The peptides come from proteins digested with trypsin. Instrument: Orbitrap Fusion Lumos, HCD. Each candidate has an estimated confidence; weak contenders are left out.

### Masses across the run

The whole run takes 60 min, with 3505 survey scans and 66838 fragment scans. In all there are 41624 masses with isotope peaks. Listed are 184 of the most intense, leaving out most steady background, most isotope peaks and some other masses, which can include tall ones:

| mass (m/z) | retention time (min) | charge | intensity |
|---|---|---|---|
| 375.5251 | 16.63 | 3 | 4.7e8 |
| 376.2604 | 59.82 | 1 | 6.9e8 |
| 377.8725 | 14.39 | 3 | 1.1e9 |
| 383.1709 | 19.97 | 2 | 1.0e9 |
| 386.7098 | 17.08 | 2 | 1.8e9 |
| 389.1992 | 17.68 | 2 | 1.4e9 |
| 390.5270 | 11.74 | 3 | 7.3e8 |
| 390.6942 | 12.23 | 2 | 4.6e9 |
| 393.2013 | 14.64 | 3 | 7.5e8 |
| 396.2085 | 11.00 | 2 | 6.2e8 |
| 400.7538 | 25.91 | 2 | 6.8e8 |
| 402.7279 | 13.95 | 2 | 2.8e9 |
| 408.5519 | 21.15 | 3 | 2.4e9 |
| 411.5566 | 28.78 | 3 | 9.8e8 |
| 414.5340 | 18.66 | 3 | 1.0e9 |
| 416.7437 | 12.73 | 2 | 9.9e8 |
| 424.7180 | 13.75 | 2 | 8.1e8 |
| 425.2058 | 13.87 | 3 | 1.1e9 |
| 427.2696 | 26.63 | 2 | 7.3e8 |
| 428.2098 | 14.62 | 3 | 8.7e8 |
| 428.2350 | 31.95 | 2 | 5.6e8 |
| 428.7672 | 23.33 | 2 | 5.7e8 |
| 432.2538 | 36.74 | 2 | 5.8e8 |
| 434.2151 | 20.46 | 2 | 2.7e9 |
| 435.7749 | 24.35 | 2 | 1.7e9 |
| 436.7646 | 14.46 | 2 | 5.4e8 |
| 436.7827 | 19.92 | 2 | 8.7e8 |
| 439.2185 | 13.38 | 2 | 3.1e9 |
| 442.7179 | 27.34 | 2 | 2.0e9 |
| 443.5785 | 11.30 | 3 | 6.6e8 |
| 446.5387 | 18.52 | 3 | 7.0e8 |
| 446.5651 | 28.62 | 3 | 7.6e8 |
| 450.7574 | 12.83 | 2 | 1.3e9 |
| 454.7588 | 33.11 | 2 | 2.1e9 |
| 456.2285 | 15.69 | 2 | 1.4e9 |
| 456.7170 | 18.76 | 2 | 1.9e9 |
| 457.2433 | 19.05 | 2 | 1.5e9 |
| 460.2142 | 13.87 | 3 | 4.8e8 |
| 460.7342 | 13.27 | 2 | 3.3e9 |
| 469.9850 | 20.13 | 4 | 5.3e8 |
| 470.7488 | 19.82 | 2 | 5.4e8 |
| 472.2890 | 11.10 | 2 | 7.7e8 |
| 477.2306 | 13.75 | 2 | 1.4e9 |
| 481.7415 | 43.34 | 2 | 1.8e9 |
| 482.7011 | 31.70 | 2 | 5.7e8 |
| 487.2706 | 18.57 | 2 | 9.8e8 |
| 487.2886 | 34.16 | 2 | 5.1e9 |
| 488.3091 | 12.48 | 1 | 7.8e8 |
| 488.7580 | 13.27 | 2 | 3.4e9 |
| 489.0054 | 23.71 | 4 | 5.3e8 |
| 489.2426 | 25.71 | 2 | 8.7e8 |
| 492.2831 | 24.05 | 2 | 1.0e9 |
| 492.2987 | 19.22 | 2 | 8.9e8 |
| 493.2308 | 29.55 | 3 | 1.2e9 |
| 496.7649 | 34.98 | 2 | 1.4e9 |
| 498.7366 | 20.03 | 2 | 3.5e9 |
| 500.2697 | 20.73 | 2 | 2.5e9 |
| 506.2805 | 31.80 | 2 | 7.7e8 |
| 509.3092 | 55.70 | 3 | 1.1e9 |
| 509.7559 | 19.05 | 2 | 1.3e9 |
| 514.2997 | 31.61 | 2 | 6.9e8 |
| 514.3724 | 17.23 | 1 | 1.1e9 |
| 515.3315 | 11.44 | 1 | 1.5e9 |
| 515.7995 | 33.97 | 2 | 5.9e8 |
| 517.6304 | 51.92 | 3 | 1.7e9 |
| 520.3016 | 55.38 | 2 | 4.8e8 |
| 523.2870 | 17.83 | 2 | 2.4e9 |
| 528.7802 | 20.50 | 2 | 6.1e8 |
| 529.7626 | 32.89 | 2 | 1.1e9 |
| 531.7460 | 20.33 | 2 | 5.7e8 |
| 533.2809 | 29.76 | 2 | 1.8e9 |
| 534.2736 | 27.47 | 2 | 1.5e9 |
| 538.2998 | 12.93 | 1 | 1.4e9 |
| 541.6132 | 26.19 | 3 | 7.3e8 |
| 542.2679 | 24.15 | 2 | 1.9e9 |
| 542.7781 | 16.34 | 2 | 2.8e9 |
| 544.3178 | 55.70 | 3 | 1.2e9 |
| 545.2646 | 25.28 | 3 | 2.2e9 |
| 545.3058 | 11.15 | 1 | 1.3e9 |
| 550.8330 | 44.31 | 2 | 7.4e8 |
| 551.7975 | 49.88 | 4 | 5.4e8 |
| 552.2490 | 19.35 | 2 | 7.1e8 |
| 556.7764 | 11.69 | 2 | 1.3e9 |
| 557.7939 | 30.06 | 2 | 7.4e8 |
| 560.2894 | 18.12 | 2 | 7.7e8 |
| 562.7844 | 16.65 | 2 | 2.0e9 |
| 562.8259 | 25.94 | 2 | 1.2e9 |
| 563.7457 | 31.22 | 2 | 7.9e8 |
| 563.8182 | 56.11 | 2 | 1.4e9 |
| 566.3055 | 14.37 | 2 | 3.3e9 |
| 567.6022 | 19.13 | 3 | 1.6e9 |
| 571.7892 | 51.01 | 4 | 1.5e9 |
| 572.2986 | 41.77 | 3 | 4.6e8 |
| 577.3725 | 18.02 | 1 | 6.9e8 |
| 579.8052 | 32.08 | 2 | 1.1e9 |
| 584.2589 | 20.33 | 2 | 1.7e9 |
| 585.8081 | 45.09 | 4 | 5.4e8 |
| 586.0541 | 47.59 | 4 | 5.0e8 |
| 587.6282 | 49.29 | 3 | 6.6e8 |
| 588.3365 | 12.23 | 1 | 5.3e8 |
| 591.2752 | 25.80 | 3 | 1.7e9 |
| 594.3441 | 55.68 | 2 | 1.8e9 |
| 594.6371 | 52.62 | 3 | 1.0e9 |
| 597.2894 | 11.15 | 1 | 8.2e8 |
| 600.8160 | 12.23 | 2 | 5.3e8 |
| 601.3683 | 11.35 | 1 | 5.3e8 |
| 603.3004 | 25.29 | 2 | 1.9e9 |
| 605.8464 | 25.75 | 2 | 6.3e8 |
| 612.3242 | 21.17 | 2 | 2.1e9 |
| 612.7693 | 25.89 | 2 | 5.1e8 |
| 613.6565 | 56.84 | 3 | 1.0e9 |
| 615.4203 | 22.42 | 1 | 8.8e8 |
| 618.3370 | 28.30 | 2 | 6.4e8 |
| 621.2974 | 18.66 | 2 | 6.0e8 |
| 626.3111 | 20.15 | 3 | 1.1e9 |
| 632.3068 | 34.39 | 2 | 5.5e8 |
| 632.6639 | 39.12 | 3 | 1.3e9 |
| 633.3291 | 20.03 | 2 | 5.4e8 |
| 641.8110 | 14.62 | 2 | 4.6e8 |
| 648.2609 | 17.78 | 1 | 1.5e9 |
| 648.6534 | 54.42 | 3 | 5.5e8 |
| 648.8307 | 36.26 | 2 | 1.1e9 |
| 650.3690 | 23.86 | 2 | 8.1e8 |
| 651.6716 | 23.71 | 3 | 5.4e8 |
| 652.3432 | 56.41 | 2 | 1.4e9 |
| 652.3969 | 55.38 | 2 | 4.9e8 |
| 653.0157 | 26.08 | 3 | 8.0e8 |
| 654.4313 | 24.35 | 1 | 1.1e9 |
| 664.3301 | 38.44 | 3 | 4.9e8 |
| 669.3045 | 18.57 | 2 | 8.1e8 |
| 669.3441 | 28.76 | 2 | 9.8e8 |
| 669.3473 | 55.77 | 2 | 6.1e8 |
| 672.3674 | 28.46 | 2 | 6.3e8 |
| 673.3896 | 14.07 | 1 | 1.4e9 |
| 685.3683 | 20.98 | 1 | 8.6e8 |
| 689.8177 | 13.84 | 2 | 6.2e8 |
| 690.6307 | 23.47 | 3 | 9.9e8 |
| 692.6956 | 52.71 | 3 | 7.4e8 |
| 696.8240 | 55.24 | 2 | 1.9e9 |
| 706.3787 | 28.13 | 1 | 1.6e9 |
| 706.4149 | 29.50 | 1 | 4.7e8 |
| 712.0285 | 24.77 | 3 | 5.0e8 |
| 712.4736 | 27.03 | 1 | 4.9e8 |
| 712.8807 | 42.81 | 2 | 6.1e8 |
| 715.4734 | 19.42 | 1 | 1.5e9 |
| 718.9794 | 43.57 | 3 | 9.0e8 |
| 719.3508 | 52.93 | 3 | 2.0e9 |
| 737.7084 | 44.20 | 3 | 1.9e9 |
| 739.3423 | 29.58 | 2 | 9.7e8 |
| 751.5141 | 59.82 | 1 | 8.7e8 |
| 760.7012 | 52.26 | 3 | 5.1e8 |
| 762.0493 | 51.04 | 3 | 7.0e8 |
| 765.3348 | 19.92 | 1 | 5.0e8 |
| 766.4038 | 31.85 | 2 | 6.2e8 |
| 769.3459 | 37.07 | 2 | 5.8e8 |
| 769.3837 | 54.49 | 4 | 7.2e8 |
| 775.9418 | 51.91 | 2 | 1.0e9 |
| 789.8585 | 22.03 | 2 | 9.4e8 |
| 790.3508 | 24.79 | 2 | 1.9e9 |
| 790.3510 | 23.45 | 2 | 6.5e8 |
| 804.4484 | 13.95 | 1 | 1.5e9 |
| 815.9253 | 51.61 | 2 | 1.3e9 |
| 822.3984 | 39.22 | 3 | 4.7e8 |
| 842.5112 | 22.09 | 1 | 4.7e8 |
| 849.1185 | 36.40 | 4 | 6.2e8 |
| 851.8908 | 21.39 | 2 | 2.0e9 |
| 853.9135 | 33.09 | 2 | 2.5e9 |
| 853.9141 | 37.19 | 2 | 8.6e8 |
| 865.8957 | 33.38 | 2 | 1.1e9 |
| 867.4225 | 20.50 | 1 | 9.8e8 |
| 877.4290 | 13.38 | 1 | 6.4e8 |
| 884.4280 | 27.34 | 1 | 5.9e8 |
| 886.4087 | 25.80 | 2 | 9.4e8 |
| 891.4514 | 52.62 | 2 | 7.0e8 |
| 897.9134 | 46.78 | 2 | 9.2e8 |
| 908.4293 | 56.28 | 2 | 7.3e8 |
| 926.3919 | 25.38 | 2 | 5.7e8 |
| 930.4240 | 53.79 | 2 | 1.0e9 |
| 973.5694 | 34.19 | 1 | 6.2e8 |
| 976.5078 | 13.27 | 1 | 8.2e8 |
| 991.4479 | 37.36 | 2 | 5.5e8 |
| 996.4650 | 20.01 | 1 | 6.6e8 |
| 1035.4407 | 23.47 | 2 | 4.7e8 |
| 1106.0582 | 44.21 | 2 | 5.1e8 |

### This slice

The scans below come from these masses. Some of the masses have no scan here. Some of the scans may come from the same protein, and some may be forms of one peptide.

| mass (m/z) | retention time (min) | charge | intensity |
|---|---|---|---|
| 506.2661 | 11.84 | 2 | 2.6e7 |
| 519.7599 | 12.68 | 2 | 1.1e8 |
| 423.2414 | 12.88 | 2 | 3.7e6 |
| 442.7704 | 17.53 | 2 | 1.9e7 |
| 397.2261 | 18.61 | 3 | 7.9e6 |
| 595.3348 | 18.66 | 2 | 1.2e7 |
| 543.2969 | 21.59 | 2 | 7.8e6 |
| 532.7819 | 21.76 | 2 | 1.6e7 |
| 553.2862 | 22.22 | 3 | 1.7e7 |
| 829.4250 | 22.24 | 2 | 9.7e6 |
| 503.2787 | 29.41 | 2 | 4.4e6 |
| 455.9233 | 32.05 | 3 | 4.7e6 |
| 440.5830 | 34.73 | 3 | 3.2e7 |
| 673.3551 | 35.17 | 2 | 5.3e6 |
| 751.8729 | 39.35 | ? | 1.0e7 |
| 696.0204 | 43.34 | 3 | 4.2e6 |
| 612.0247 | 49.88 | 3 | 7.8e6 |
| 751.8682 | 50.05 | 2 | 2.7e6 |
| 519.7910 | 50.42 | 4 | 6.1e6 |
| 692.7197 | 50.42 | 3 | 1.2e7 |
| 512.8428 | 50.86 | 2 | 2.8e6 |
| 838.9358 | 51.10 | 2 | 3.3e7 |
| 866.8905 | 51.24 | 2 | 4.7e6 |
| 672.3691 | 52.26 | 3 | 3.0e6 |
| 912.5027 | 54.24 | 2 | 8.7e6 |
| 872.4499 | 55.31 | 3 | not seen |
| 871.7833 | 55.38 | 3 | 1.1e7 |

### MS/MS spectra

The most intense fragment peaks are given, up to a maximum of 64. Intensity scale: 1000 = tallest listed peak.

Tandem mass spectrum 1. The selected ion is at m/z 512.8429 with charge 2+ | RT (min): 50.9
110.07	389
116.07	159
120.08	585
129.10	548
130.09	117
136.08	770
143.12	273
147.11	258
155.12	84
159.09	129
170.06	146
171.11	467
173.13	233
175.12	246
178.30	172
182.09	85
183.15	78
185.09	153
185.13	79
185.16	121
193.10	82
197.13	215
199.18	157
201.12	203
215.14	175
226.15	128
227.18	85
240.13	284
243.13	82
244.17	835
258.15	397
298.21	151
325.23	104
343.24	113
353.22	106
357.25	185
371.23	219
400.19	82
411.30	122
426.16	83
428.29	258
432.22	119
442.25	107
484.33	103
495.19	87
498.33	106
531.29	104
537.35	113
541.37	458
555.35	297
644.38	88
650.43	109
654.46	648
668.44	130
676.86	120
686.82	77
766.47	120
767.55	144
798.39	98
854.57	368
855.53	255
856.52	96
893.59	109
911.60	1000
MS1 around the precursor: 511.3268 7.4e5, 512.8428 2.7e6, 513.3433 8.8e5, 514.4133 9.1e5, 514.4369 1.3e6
Candidate: ISGLLIALPK
Conf.: 99%
Matched peaks:
y1: 147.11
y2: 244.17
y3: 357.25
y4: 428.29
y5: 541.37
y6: 654.46
y7: 767.55
y9: 911.60
b2: 201.12
b3: 258.15
b4: 371.23
b7: 668.44
y1-H2O: 129.10
y1-NH3: 130.09
y2-H2O: 226.15
y9-H2O: 893.59
b3-H2O: 240.13
b4-H2O: 353.22
b7-H2O: 650.43
a2: 173.13
a4: 343.24
int(GL-CO): 143.12
int(GL): 171.11
int(IA): 185.13
int(LL-CO): 199.18
int(LL): 227.18
int(LIA): 298.21
int(LLIA): 411.30

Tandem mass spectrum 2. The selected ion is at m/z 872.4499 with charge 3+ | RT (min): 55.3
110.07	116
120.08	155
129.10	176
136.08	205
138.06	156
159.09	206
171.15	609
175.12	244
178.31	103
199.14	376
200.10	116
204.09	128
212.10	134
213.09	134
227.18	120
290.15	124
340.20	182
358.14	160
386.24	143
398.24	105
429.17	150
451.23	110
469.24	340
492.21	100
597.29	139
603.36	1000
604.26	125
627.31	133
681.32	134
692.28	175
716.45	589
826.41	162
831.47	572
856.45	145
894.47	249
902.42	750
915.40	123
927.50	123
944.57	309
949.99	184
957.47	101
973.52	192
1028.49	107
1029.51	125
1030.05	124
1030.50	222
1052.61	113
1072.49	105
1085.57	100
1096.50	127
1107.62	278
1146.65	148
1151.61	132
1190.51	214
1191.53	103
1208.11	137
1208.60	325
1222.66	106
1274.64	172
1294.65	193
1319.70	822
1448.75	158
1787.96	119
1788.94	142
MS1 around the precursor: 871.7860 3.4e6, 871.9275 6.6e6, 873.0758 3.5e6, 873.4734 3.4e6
Candidate: VVN[+0.9840]DPTAQPNKEPDYLDIPAFLR at M+2
Conf.: 75%
Other possibilities: VVNDPTAQ[+0.9840]PNKEPDYLDIPAFLR at M+2 (10%)
Matched peaks for the first candidate:
y1: 175.12
y5: 603.36
y6: 716.45
y7: 831.47
y8: 944.57
y9: 1107.62
y10: 1222.66
y11: 1319.70
y12: 1448.75
y15: 1787.96
y15^2: 894.47
y21^2: 1208.11
b2: 199.14
b6: 627.31
b8: 826.41
b12: 1294.65
y16-NH3^2: 949.99
b7-NH3: 681.32
a2: 171.15
int(AQ): 200.10
int(PN): 212.10
int(DP): 213.09
int(PNK): 340.20
int(PNKE): 469.24
int(PDYLD): 604.26
Imm-F: 120.08
Imm-Y: 136.08
y21^2+i: 1208.60

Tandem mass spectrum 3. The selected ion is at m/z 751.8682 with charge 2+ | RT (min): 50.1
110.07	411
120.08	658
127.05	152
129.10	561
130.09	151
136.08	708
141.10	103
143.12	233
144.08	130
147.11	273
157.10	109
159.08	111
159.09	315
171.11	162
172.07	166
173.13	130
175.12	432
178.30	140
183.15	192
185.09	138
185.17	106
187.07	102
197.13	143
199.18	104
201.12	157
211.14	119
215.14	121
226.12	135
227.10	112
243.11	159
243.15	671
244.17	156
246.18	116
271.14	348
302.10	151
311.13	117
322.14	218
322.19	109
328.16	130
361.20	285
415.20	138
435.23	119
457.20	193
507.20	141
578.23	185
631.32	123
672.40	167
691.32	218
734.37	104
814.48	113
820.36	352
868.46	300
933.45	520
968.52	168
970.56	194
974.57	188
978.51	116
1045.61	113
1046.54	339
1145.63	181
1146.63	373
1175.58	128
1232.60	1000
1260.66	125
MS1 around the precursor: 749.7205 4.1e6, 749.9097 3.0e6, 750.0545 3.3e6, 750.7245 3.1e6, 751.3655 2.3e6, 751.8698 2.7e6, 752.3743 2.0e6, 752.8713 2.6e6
Candidate: [+57.0215]-NVGEIIELAGC[+57.0215]DR
Conf.: 90%
Matched peaks:
y1: 175.12
y4: 507.20
y5: 578.23
y6: 691.32
y7: 820.36
y8: 933.45
y9: 1046.54
y10: 1175.58
y11: 1232.60
b1: 172.07
b2: 271.14
b3: 328.16
b4: 457.20
b3-NH3: 311.13
a1: 144.08
a2: 243.15

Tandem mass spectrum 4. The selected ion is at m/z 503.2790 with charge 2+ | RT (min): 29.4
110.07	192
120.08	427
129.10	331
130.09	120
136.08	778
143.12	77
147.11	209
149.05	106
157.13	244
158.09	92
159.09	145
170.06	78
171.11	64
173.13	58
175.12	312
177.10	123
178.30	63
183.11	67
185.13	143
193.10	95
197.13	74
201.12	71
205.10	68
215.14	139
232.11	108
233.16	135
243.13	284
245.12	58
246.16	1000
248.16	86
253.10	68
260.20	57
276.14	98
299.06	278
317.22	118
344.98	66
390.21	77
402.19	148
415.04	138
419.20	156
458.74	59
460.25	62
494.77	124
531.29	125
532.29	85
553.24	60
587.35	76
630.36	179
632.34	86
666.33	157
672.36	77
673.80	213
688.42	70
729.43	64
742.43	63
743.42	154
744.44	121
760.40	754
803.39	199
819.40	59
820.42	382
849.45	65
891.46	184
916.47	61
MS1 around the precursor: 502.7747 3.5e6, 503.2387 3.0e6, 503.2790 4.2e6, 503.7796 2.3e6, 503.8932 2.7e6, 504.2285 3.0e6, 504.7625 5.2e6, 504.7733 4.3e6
Candidate: RFDLIDAR
Conf.: 80%
Other possibilities: LASTWEGIK at M+1 (10%)
More than one peptide fits the precursor and some of the fragments.
Matched peaks for the first candidate:
y1: 175.12
y2: 246.16
y5: 587.35
y7: 849.45
b3: 419.20
b4: 532.29
b6: 760.40
y1-NH3: 158.09
precursor-NH3^2: 494.77
Imm-F: 120.08

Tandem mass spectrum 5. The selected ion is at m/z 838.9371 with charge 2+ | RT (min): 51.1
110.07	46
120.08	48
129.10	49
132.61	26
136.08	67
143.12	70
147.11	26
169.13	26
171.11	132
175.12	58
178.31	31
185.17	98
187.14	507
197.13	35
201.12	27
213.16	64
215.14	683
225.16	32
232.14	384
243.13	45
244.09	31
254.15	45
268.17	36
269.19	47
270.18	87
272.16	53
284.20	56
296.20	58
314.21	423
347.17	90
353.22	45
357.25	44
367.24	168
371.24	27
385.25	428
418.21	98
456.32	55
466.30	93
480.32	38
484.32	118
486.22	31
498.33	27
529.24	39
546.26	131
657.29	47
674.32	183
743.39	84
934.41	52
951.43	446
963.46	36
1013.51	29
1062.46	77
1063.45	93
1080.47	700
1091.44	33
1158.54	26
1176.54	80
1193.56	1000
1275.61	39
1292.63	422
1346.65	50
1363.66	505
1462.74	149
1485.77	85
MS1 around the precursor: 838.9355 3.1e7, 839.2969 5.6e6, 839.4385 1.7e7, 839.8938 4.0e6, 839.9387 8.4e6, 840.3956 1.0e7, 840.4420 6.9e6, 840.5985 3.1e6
Candidate: TLVAVLENYQQADGR
Conf.: 99%
Matched peaks:
y1: 175.12
y2: 232.14
y3: 347.17
y4: 418.21
y5: 546.26
y6: 674.32
y8: 951.43
y9: 1080.47
y10: 1193.56
y11: 1292.63
y12: 1363.66
y13: 1462.74
b2: 215.14
b3: 314.21
b4: 385.25
b5: 484.32
y5-NH3: 529.24
y6-NH3: 657.29
y8-NH3: 934.41
y9-H2O: 1062.46
y9-NH3: 1063.45
y10-NH3: 1176.54
y11-NH3: 1275.61
b2-H2O: 197.13
b3-H2O: 296.20
b4-H2O: 367.24
b5-H2O: 466.30
a2: 187.14
a4: 357.25
a5: 456.32
int(VA-CO): 143.12
int(VA): 171.11
int(LV-CO): 185.17
int(LV): 213.16
int(LE): 243.13
int(EN): 244.09
int(VAV): 270.18
int(LVA): 284.20
Imm-Y: 136.08

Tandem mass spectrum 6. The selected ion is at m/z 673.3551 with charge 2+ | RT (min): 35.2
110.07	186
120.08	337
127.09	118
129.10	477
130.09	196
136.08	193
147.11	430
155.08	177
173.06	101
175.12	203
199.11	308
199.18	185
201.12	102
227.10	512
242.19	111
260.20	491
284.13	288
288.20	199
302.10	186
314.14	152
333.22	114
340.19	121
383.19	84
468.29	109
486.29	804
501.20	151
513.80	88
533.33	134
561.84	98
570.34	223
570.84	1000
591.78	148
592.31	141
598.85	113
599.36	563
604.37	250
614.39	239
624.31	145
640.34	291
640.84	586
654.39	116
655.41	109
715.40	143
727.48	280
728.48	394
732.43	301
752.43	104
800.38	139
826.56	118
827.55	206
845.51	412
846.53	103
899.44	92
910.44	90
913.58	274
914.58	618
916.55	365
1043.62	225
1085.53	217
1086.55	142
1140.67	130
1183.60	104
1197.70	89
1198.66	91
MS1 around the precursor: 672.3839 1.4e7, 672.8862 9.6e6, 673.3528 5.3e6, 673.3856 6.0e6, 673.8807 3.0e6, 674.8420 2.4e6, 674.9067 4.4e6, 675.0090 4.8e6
Candidate: DGEQALQASLSVK
Conf.: 99%
Matched peaks:
y1: 147.11
y3: 333.22
y5: 533.33
y6: 604.37
y7: 732.43
y8: 845.51
y9: 916.55
b2: 173.06
b3: 302.10
b5: 501.20
y1-H2O: 129.10
y1-NH3: 130.09
y7-NH3: 715.40
y10-H2O^2: 513.80
Apparently also in the isolation window: FGPESVLKPELK, 2+, precursor 672.38. Ions: y2 260.20, y4 486.29, y5 614.39, y6 727.48, y8 913.58

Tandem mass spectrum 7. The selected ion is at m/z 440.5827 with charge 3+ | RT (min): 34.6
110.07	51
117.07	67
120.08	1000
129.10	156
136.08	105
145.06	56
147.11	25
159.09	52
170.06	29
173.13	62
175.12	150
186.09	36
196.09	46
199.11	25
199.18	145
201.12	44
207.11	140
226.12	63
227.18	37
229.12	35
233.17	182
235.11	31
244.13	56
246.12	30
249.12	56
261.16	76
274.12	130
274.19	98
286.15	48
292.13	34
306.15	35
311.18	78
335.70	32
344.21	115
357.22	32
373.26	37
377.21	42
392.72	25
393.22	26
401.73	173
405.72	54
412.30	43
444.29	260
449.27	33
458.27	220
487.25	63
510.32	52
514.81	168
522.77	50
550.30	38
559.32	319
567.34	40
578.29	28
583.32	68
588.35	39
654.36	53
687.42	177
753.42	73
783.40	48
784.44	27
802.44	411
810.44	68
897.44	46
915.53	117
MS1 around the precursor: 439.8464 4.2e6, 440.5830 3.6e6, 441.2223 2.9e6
Candidate: no peptide assigned

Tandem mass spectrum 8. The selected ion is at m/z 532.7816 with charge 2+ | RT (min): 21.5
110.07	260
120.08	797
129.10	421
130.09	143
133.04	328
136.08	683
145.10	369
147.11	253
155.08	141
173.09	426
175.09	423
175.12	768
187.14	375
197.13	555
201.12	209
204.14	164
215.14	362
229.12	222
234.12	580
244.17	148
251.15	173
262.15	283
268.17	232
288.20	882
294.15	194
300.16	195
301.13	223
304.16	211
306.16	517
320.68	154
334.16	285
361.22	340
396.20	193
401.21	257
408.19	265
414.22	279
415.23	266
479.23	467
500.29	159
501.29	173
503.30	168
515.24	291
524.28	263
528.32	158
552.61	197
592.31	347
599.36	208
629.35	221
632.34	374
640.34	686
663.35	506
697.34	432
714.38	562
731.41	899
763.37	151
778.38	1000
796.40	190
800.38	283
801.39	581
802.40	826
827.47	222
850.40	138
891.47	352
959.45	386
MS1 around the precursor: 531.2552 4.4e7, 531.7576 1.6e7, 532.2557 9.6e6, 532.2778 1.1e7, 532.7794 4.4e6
Candidate: FWVEAEKR
Conf.: 95%
Matched peaks:
y1: 175.12
y4: 503.30
y5: 632.34
y6: 731.41
b2: 334.16
y3-NH3: 415.23
y6-NH3: 714.38
a2: 306.16
int(VEA): 300.16
Imm-F: 120.08

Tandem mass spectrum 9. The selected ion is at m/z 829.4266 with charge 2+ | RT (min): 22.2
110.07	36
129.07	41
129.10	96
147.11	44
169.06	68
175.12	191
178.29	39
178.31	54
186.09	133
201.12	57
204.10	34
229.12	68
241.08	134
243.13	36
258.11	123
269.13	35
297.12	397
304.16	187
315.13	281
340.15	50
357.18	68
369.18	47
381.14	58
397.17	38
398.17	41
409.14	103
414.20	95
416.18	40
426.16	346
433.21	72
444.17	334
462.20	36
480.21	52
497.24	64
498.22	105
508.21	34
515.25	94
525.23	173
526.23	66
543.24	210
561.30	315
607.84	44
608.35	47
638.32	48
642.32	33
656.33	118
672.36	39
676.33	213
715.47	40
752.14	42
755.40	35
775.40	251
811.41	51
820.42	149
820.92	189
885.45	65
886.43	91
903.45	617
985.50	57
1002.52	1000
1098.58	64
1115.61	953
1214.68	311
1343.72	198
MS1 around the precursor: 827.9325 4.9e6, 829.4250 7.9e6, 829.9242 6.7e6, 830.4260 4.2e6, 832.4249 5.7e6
Candidate: EGQEVIVQVDKEER
Conf.: 99%
Matched peaks:
y1: 175.12
y2: 304.16
y3: 433.21
y4: 561.30
y5: 676.33
y6: 775.40
y7: 903.45
y8: 1002.52
y9: 1115.61
y10: 1214.68
y10^2: 607.84
y11: 1343.72
y11^2: 672.36
b3: 315.13
b4: 444.17
b5: 543.24
b6: 656.33
b7: 755.40
y3-NH3: 416.18
y7-H2O: 885.45
y7-NH3: 886.43
y8-NH3: 985.50
y9-NH3: 1098.58
b2-H2O: 169.06
b3-H2O: 297.12
b4-H2O: 426.16
b5-H2O: 525.23
b6-H2O: 638.32
a5: 515.25
precursor-H2O^2: 820.42
int(GQ): 186.09
int(EV-CO): 201.12
int(EV): 229.12
int(QE): 258.11
int(QEV): 357.18
int(GQEV): 414.20
y10^2+i: 608.35
precursor-H2O^2+i: 820.92

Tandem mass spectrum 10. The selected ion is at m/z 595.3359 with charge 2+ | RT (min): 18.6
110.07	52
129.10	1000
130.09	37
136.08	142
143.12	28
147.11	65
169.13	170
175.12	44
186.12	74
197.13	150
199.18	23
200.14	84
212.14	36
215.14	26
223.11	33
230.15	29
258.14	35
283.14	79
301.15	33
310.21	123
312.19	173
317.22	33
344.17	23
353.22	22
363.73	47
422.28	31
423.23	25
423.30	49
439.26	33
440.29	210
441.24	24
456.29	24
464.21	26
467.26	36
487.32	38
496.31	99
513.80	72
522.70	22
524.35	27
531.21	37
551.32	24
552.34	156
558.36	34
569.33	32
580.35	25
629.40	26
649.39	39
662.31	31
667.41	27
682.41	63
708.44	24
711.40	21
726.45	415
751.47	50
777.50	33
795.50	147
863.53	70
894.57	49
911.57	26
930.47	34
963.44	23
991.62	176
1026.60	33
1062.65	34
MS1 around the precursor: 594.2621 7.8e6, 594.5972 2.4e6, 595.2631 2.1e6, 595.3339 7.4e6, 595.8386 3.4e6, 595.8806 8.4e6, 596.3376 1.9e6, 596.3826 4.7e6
Candidate: YN[+0.9840]GKPAAGLGIK
Conf.: 99%
Matched peaks:
y1: 147.11
y3: 317.22
y6: 558.36
y7: 629.40
y8: 726.45
y8^2: 363.73
y10: 911.57
y10^2: 456.29
y11: 1026.60
y11^2: 513.80
b4: 464.21
b10: 930.47
y1-H2O: 129.10
y1-NH3: 130.09
int(N[+0.9840]GK): 301.15
int(PAAGLG): 467.26
Imm-Y: 136.08

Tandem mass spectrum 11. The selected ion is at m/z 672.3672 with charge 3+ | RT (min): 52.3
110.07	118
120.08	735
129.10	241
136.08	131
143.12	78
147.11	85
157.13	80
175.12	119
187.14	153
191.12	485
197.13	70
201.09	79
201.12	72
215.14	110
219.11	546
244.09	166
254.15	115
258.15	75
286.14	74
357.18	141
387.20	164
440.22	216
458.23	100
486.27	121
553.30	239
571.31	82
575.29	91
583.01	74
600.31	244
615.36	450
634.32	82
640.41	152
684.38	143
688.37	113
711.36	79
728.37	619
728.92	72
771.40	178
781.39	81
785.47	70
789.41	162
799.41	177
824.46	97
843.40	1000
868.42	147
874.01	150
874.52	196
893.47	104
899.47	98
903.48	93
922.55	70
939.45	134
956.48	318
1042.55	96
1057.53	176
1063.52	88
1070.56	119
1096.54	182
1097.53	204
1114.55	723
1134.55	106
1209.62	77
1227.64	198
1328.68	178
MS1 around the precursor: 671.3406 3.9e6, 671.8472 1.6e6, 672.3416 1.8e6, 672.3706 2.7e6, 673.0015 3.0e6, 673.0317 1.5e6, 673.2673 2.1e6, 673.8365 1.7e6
Candidate: KIADVIIQAC[+57.0215]DEVLDKGK
Conf.: 90%
Matched peaks:
y1: 147.11
y8: 903.48
y9: 1063.52
y10: 1134.55
b6: 640.41
b11: 1227.64
b13^2: 728.37
y1-H2O: 129.10
b11-H2O: 1209.62

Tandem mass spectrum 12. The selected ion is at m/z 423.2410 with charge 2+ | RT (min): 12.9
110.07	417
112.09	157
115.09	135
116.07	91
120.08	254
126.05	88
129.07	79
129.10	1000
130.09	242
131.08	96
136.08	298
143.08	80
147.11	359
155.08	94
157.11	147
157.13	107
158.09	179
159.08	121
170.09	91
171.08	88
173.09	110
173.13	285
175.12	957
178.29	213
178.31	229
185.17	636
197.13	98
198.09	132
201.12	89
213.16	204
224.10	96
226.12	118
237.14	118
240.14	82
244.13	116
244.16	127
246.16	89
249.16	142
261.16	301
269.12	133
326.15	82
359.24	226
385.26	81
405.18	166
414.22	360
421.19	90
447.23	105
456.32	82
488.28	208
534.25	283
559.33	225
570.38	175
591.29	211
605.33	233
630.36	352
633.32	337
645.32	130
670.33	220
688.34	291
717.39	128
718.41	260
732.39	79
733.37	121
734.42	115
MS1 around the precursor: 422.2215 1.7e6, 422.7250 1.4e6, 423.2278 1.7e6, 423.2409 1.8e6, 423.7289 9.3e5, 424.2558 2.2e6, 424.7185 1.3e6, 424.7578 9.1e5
Candidate: IVVSADNK
Conf.: 99%
Matched peaks:
y1: 147.11
y2: 261.16
y4: 447.23
y5: 534.25
y6: 633.32
y7: 732.39
b2: 213.16
y1-H2O: 129.10
y1-NH3: 130.09
y2-NH3: 244.13
a2: 185.17

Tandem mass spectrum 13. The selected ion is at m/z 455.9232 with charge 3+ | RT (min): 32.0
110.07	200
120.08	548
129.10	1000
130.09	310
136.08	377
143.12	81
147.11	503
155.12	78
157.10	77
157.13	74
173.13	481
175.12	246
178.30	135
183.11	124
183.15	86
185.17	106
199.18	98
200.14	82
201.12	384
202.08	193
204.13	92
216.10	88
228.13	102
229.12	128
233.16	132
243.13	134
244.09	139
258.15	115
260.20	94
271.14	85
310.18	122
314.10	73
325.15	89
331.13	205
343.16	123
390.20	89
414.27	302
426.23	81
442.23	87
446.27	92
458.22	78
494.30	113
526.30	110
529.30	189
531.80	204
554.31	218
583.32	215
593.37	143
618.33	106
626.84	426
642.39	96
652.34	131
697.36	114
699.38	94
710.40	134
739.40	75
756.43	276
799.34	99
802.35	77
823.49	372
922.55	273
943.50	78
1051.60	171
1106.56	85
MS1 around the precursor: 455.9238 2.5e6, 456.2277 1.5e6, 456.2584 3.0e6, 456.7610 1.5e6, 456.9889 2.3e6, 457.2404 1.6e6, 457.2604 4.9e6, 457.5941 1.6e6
Candidate: LSNEVIRPFYK
Conf.: 99%
Matched peaks:
y1: 147.11
y2: 310.18
y5: 710.40
y6: 823.49
y7: 922.55
y8: 1051.60
y8^2: 526.30
y9^2: 583.32
y10^2: 626.84
b2: 201.12
y1-H2O: 129.10
y1-NH3: 130.09
y10-NH3^2: 618.33
b2-H2O: 183.11
a2: 173.13
int(SN): 202.08
int(NE-CO): 216.10
int(EV): 229.12
int(NE): 244.09
int(NEV-H2O): 325.15
int(SNE): 331.13
int(NEV): 343.16
Imm-F: 120.08
Imm-Y: 136.08

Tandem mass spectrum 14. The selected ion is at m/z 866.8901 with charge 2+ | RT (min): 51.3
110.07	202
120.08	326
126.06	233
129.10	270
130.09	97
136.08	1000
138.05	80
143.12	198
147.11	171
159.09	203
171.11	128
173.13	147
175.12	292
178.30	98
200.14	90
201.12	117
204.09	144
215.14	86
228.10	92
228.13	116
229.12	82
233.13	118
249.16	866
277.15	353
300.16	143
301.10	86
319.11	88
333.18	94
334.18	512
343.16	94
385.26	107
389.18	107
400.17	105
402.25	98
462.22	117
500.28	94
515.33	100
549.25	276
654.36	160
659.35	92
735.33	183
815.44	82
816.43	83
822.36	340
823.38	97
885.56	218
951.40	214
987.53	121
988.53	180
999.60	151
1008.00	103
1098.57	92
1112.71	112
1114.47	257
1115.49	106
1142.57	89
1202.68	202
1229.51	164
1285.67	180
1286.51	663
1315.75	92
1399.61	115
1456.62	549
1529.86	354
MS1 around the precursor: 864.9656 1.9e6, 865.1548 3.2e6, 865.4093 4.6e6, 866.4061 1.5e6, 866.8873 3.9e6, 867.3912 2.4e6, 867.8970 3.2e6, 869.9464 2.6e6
Candidate: YLGLGDYESWSEADK
Conf.: 99%
Matched peaks:
y1: 147.11
y3: 333.18
y4: 462.22
y5: 549.25
y6: 735.33
y7: 822.36
y8: 951.40
y9: 1114.47
y10: 1229.51
y11: 1286.51
y12: 1399.61
y13: 1456.62
b2: 277.15
b3: 334.18
y1-H2O: 129.10
y1-NH3: 130.09
a2: 249.16
int(LG-CO): 143.12
int(LG): 171.11
int(GLG): 228.13
int(GLGD): 343.16
Imm-Y: 136.08
Imm-W: 159.09

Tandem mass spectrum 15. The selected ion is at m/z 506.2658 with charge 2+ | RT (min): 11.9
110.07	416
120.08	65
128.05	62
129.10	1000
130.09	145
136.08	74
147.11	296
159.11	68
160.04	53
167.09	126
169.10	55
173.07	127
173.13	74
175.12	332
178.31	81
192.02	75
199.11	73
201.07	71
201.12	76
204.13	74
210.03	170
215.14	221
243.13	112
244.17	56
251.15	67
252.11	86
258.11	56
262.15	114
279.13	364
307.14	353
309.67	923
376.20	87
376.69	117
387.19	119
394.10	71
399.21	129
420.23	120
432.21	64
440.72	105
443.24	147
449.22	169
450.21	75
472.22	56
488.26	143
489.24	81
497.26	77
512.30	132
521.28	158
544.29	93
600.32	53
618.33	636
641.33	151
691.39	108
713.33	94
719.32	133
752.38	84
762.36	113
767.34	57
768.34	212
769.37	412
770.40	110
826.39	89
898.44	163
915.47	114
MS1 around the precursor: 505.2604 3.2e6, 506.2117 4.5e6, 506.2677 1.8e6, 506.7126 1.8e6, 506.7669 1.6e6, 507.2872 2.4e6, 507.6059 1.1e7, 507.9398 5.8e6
Candidate: LEQELHSR
Conf.: 99%
Matched peaks:
y1: 175.12
y2: 262.15
y3: 399.21
y4: 512.30
y5: 641.33
y7: 898.44
b2: 243.13
y6-NH3: 752.38
y6-H2O^2: 376.20
y6-NH3^2: 376.69
y7-H2O^2: 440.72
a2: 215.14
precursor-H2O^2: 497.26
Imm-H: 110.07

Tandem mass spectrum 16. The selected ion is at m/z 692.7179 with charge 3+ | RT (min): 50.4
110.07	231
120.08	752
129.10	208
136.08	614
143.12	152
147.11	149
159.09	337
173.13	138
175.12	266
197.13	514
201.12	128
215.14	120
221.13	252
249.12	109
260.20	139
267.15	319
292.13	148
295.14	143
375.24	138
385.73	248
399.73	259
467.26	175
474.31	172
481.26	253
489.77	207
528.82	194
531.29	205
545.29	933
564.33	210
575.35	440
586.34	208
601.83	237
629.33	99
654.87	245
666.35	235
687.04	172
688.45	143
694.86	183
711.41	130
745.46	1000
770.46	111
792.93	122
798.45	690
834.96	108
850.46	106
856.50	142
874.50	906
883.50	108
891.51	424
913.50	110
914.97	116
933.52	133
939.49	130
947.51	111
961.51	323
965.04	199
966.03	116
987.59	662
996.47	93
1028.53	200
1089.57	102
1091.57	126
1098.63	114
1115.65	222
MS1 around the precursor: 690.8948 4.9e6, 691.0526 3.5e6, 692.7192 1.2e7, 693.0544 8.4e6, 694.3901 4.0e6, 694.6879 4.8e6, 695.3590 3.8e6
Candidate: FFLRPHYQLEGLTVSLR
Conf.: 99%
Matched peaks:
y1: 175.12
y3: 375.24
y4: 474.31
y5: 575.35
y6: 688.45
y7: 745.46
y8: 874.50
y9: 987.59
y10: 1115.65
y14^2: 834.96
y15^2: 891.51
y16^2: 965.04
b2: 295.14
b4: 564.33
b6: 798.45
b6^2: 399.73
b7: 961.51
b7^2: 481.26
b8: 1089.57
b8^2: 545.29
b9^2: 601.83
b10^2: 666.35
b11^2: 694.86
y8-H2O: 856.50
y10-NH3: 1098.63
a2: 267.15
a7: 933.52
precursor-NH3^3: 687.04
int(TV-CO): 173.13
int(LT-H2O): 197.13
int(TV): 201.12
int(LT): 215.14
int(YQ): 292.13
Imm-H: 110.07
Imm-F: 120.08
Imm-Y: 136.08

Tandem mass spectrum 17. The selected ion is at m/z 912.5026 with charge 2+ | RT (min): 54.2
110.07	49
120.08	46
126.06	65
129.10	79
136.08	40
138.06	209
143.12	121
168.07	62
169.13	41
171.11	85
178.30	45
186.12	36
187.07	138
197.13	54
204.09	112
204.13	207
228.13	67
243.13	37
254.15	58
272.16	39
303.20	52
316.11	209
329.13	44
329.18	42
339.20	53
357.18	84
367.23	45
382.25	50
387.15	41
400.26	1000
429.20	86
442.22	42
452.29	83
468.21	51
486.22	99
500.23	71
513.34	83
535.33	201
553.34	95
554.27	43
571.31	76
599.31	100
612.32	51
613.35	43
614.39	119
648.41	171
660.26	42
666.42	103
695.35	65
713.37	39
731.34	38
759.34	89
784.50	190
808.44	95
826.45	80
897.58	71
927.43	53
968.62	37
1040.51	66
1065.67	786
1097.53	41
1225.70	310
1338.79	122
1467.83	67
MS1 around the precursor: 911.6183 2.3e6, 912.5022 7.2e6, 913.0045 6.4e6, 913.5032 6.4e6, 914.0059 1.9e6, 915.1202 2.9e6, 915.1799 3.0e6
Candidate: AVGEELC[+57.0215]PALGITIPVGK
Conf.: 99%
Matched peaks:
y2: 204.13
y3: 303.20
y4: 400.26
y5: 513.34
y6: 614.39
y8: 784.50
y9: 897.58
y10: 968.62
y11: 1065.67
y12: 1225.70
y13: 1338.79
y14: 1467.83
b2: 171.11
b3: 228.13
b4: 357.18
b5: 486.22
b6: 599.31
b7: 759.34
b9: 927.43
b10: 1040.51
b11: 1097.53
y1-H2O: 129.10
y2-H2O: 186.12
y4-H2O: 382.25
b5-H2O: 468.21
a2: 143.12
a6: 571.31
a7: 731.34
int(PV-CO): 169.13
int(GE): 187.07
int(PV): 197.13
int(EL): 243.13
int(PVG): 254.15
int(GIT): 272.16
int(GEE): 316.11
int(PALG): 339.20
int(IPVG): 367.23
int(GEEL): 429.20
int(PALGI): 452.29
int(PALGIT): 553.34

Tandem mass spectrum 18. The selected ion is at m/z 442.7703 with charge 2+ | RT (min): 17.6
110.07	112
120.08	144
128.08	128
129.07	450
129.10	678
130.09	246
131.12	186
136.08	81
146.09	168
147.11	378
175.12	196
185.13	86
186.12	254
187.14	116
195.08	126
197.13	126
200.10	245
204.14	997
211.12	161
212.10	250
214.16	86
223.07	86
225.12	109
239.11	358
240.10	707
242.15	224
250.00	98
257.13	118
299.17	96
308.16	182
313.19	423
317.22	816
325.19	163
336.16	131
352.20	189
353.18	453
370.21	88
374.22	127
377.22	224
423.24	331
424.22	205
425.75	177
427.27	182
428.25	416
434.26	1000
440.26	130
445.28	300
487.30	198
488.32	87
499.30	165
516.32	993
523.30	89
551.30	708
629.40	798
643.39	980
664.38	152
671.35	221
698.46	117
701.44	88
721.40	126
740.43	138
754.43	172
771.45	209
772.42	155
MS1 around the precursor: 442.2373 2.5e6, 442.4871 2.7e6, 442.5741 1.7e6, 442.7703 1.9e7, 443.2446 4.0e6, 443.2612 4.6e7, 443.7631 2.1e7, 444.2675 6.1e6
Candidate: IQGVIQAR
Conf.: 99%
Matched peaks:
y1: 175.12
y3: 374.22
y4: 487.30
y6: 643.39
y7: 771.45
b2: 242.15
b3: 299.17
y7-NH3: 754.43
b2-NH3: 225.12
a2: 214.16
precursor-NH3^2: 434.26

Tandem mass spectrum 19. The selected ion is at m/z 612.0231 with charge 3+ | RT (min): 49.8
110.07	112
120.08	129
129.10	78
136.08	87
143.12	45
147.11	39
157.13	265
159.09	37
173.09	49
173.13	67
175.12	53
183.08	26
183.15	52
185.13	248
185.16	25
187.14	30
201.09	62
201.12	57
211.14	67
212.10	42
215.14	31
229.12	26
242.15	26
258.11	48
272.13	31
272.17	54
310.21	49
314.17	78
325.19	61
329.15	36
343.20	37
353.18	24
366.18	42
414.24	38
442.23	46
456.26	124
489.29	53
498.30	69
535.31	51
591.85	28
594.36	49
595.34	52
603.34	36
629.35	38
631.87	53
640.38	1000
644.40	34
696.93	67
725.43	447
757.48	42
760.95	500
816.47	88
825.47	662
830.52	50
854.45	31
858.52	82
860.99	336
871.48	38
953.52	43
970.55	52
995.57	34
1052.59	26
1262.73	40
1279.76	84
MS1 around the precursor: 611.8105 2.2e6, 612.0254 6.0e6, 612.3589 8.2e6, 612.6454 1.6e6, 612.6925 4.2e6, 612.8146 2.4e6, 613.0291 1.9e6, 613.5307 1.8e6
Candidate: LAEAGIPLVVIENSRPR
Conf.: 99%
Matched peaks:
y1: 175.12
y2: 272.17
y5: 629.35
y7: 871.48
y8: 970.55
y9^2: 535.31
y10^2: 591.85
y11: 1279.76
y11^2: 640.38
y12^2: 696.93
y13^2: 725.43
y14^2: 760.95
y15^2: 825.47
y16^2: 860.99
b2: 185.13
b3: 314.17
b5: 442.23
y7-NH3: 854.45
y8-NH3: 953.52
y9-NH3: 1052.59
y11-NH3: 1262.73
y11-NH3^2: 631.87
y15-H2O^2: 816.47
a2: 157.13
a5: 414.24
int(AE-CO): 173.09
int(AE-H2O): 183.08
int(IP-CO): 183.15
int(AE): 201.09
int(IP): 211.14
int(AGI): 242.15
int(EAG): 258.11
int(AEA): 272.13
int(PLV): 310.21
int(AEAG): 329.15

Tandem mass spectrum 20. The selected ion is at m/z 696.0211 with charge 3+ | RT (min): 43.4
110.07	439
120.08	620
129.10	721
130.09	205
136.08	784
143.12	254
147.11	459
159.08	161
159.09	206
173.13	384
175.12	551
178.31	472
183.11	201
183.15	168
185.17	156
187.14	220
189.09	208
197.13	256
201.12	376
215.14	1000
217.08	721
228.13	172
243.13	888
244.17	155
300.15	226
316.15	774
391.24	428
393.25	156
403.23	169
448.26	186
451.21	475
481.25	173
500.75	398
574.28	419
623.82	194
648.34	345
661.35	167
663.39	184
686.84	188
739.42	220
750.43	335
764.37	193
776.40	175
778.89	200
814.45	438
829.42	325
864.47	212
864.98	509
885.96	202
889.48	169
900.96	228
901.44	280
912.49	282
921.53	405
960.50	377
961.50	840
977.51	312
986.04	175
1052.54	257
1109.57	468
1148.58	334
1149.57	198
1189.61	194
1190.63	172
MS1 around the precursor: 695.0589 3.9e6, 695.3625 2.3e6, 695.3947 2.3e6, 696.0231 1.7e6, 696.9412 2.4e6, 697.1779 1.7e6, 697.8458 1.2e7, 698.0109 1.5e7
Candidate: SEVLTGYNLGYLDEQTKR
Conf.: 99%
Matched peaks:
y1: 175.12
y6: 776.40
y7: 889.48
y8: 1052.54
y9: 1109.57
y13^2: 778.89
y14^2: 829.42
y15^2: 885.96
b2: 217.08
b3: 316.15
a2: 189.09
Imm-Y: 136.08

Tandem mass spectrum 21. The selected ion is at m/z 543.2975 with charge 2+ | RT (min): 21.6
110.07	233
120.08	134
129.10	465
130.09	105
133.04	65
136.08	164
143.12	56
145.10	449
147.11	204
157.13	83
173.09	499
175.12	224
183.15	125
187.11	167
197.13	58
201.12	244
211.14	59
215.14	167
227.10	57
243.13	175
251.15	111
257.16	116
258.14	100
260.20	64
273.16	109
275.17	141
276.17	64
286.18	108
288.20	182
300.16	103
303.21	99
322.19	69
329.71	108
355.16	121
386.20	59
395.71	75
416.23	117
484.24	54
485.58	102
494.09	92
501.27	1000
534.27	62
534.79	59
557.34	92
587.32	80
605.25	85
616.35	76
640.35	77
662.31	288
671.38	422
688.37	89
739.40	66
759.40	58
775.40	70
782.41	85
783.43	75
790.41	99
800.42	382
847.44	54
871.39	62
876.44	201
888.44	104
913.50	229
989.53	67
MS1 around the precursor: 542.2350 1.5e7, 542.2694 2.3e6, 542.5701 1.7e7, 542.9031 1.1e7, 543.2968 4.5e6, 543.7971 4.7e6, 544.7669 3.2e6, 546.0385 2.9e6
Candidate: TALEGIPEQK
Conf.: 99%
Matched peaks:
y1: 147.11
y2: 275.17
y4: 501.27
y6: 671.38
y7: 800.42
y8: 913.50
b2: 173.09
b3: 286.18
y1-H2O: 129.10
y1-NH3: 130.09
y2-H2O: 257.16
y2-NH3: 258.14
y3-H2O: 386.20
y4-NH3: 484.24
y7-H2O: 782.41
a2: 145.10
precursor-NH3^2: 534.79
int(IP-CO): 183.15
int(IP): 211.14
int(LE-CO): 215.14
int(PE): 227.10
int(LE): 243.13
int(LEG): 300.16
int(PEQ): 355.16

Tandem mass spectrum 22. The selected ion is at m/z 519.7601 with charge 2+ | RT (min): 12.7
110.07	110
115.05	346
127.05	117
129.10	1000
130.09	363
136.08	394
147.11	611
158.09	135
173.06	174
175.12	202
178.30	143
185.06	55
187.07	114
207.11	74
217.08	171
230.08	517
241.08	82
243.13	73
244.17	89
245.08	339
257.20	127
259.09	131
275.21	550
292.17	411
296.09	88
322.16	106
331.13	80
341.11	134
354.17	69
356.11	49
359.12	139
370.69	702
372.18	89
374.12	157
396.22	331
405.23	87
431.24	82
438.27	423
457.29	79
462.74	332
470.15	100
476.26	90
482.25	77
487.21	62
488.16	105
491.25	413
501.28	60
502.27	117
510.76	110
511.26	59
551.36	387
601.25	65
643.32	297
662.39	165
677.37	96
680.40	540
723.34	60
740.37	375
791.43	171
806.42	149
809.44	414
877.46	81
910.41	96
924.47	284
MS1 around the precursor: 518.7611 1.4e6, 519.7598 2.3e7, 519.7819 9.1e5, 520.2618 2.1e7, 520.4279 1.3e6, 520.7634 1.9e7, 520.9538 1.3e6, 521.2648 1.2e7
Candidate: no peptide assigned

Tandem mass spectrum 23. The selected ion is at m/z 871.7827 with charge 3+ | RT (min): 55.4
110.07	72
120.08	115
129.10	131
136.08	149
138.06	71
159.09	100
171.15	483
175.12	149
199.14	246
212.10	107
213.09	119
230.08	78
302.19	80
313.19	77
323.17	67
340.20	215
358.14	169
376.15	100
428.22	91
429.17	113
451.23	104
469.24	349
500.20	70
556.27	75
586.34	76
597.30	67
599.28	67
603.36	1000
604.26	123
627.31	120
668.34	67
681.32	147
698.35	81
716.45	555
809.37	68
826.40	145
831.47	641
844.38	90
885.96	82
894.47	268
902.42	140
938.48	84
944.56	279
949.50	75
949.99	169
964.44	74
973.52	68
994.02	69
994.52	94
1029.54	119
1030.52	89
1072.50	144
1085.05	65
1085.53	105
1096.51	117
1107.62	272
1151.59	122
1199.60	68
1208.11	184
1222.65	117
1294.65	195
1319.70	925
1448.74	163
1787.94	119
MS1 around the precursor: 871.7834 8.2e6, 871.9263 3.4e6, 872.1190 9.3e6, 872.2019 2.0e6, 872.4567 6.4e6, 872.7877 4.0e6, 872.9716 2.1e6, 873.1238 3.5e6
Candidate: VVNDPTAQ[+0.9840]PNKEPDYLDIPAFLR
Conf.: 55%
Other possibilities: VVN[+0.9840]DPTAQPNKEPDYLDIPAFLR (15%)
The site of the modification is ambiguous.
Matched peaks for the first candidate:
y1: 175.12
y5: 603.36
y5^2: 302.19
y6: 716.45
y7: 831.47
y8: 944.56
y9: 1107.62
y10: 1222.65
y11: 1319.70
y12: 1448.74
y15: 1787.94
y15^2: 894.47
y17^2: 994.52
b2: 199.14
b3: 313.19
b4: 428.22
b8: 826.40
b12: 1294.65
y5-NH3: 586.34
y15-NH3^2: 885.96
y16-H2O^2: 949.99
y19-NH3^2: 1085.05
b8-NH3: 809.37
a2: 171.15
int(PN): 212.10
int(DP): 213.09
int(ND): 230.08
int(PNK): 340.20
int(PDY): 376.15
int(Q[+0.9840]PNK): 469.24
int(PDYLD): 604.26
int(PNKEPD): 681.32
Imm-F: 120.08
Imm-Y: 136.08

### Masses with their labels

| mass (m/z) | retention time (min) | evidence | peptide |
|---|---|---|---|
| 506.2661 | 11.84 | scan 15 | LEQELHSR |
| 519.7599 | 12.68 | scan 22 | not assigned |
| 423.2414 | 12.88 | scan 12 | IVVSADNK |
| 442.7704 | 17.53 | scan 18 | IQGVIQAR |
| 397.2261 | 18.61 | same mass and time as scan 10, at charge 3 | YN[+0.9840]GKPAAGLGIK |
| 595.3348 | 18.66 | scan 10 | YN[+0.9840]GKPAAGLGIK |
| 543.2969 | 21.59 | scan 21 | TALEGIPEQK |
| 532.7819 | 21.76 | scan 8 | FWVEAEKR |
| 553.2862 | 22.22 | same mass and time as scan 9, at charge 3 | EGQEVIVQVDKEER |
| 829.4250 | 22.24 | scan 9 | EGQEVIVQVDKEER |
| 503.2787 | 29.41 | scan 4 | RFDLIDAR (uncertain) |
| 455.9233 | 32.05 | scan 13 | LSNEVIRPFYK |
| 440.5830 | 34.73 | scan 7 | not assigned |
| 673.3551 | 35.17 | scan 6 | DGEQALQASLSVK |
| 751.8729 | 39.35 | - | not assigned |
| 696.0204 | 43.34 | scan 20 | SEVLTGYNLGYLDEQTKR |
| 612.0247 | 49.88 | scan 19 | LAEAGIPLVVIENSRPR |
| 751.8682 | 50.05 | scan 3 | [+57.0215]-NVGEIIELAGC[+57.0215]DR |
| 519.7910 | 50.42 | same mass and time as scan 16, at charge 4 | FFLRPHYQLEGLTVSLR |
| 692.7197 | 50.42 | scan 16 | FFLRPHYQLEGLTVSLR |
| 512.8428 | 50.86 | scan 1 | ISGLLIALPK |
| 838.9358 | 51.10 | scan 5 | TLVAVLENYQQADGR |
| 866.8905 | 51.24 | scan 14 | YLGLGDYESWSEADK |
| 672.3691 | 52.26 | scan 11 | KIADVIIQAC[+57.0215]DEVLDKGK |
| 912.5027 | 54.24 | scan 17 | AVGEELC[+57.0215]PALGITIPVGK |
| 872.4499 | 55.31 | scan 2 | VVN[+0.9840]DPTAQPNKEPDYLDIPAFLR at M+2 (uncertain) |
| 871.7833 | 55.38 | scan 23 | VVNDPTAQ[+0.9840]PNKEPDYLDIPAFLR (uncertain) |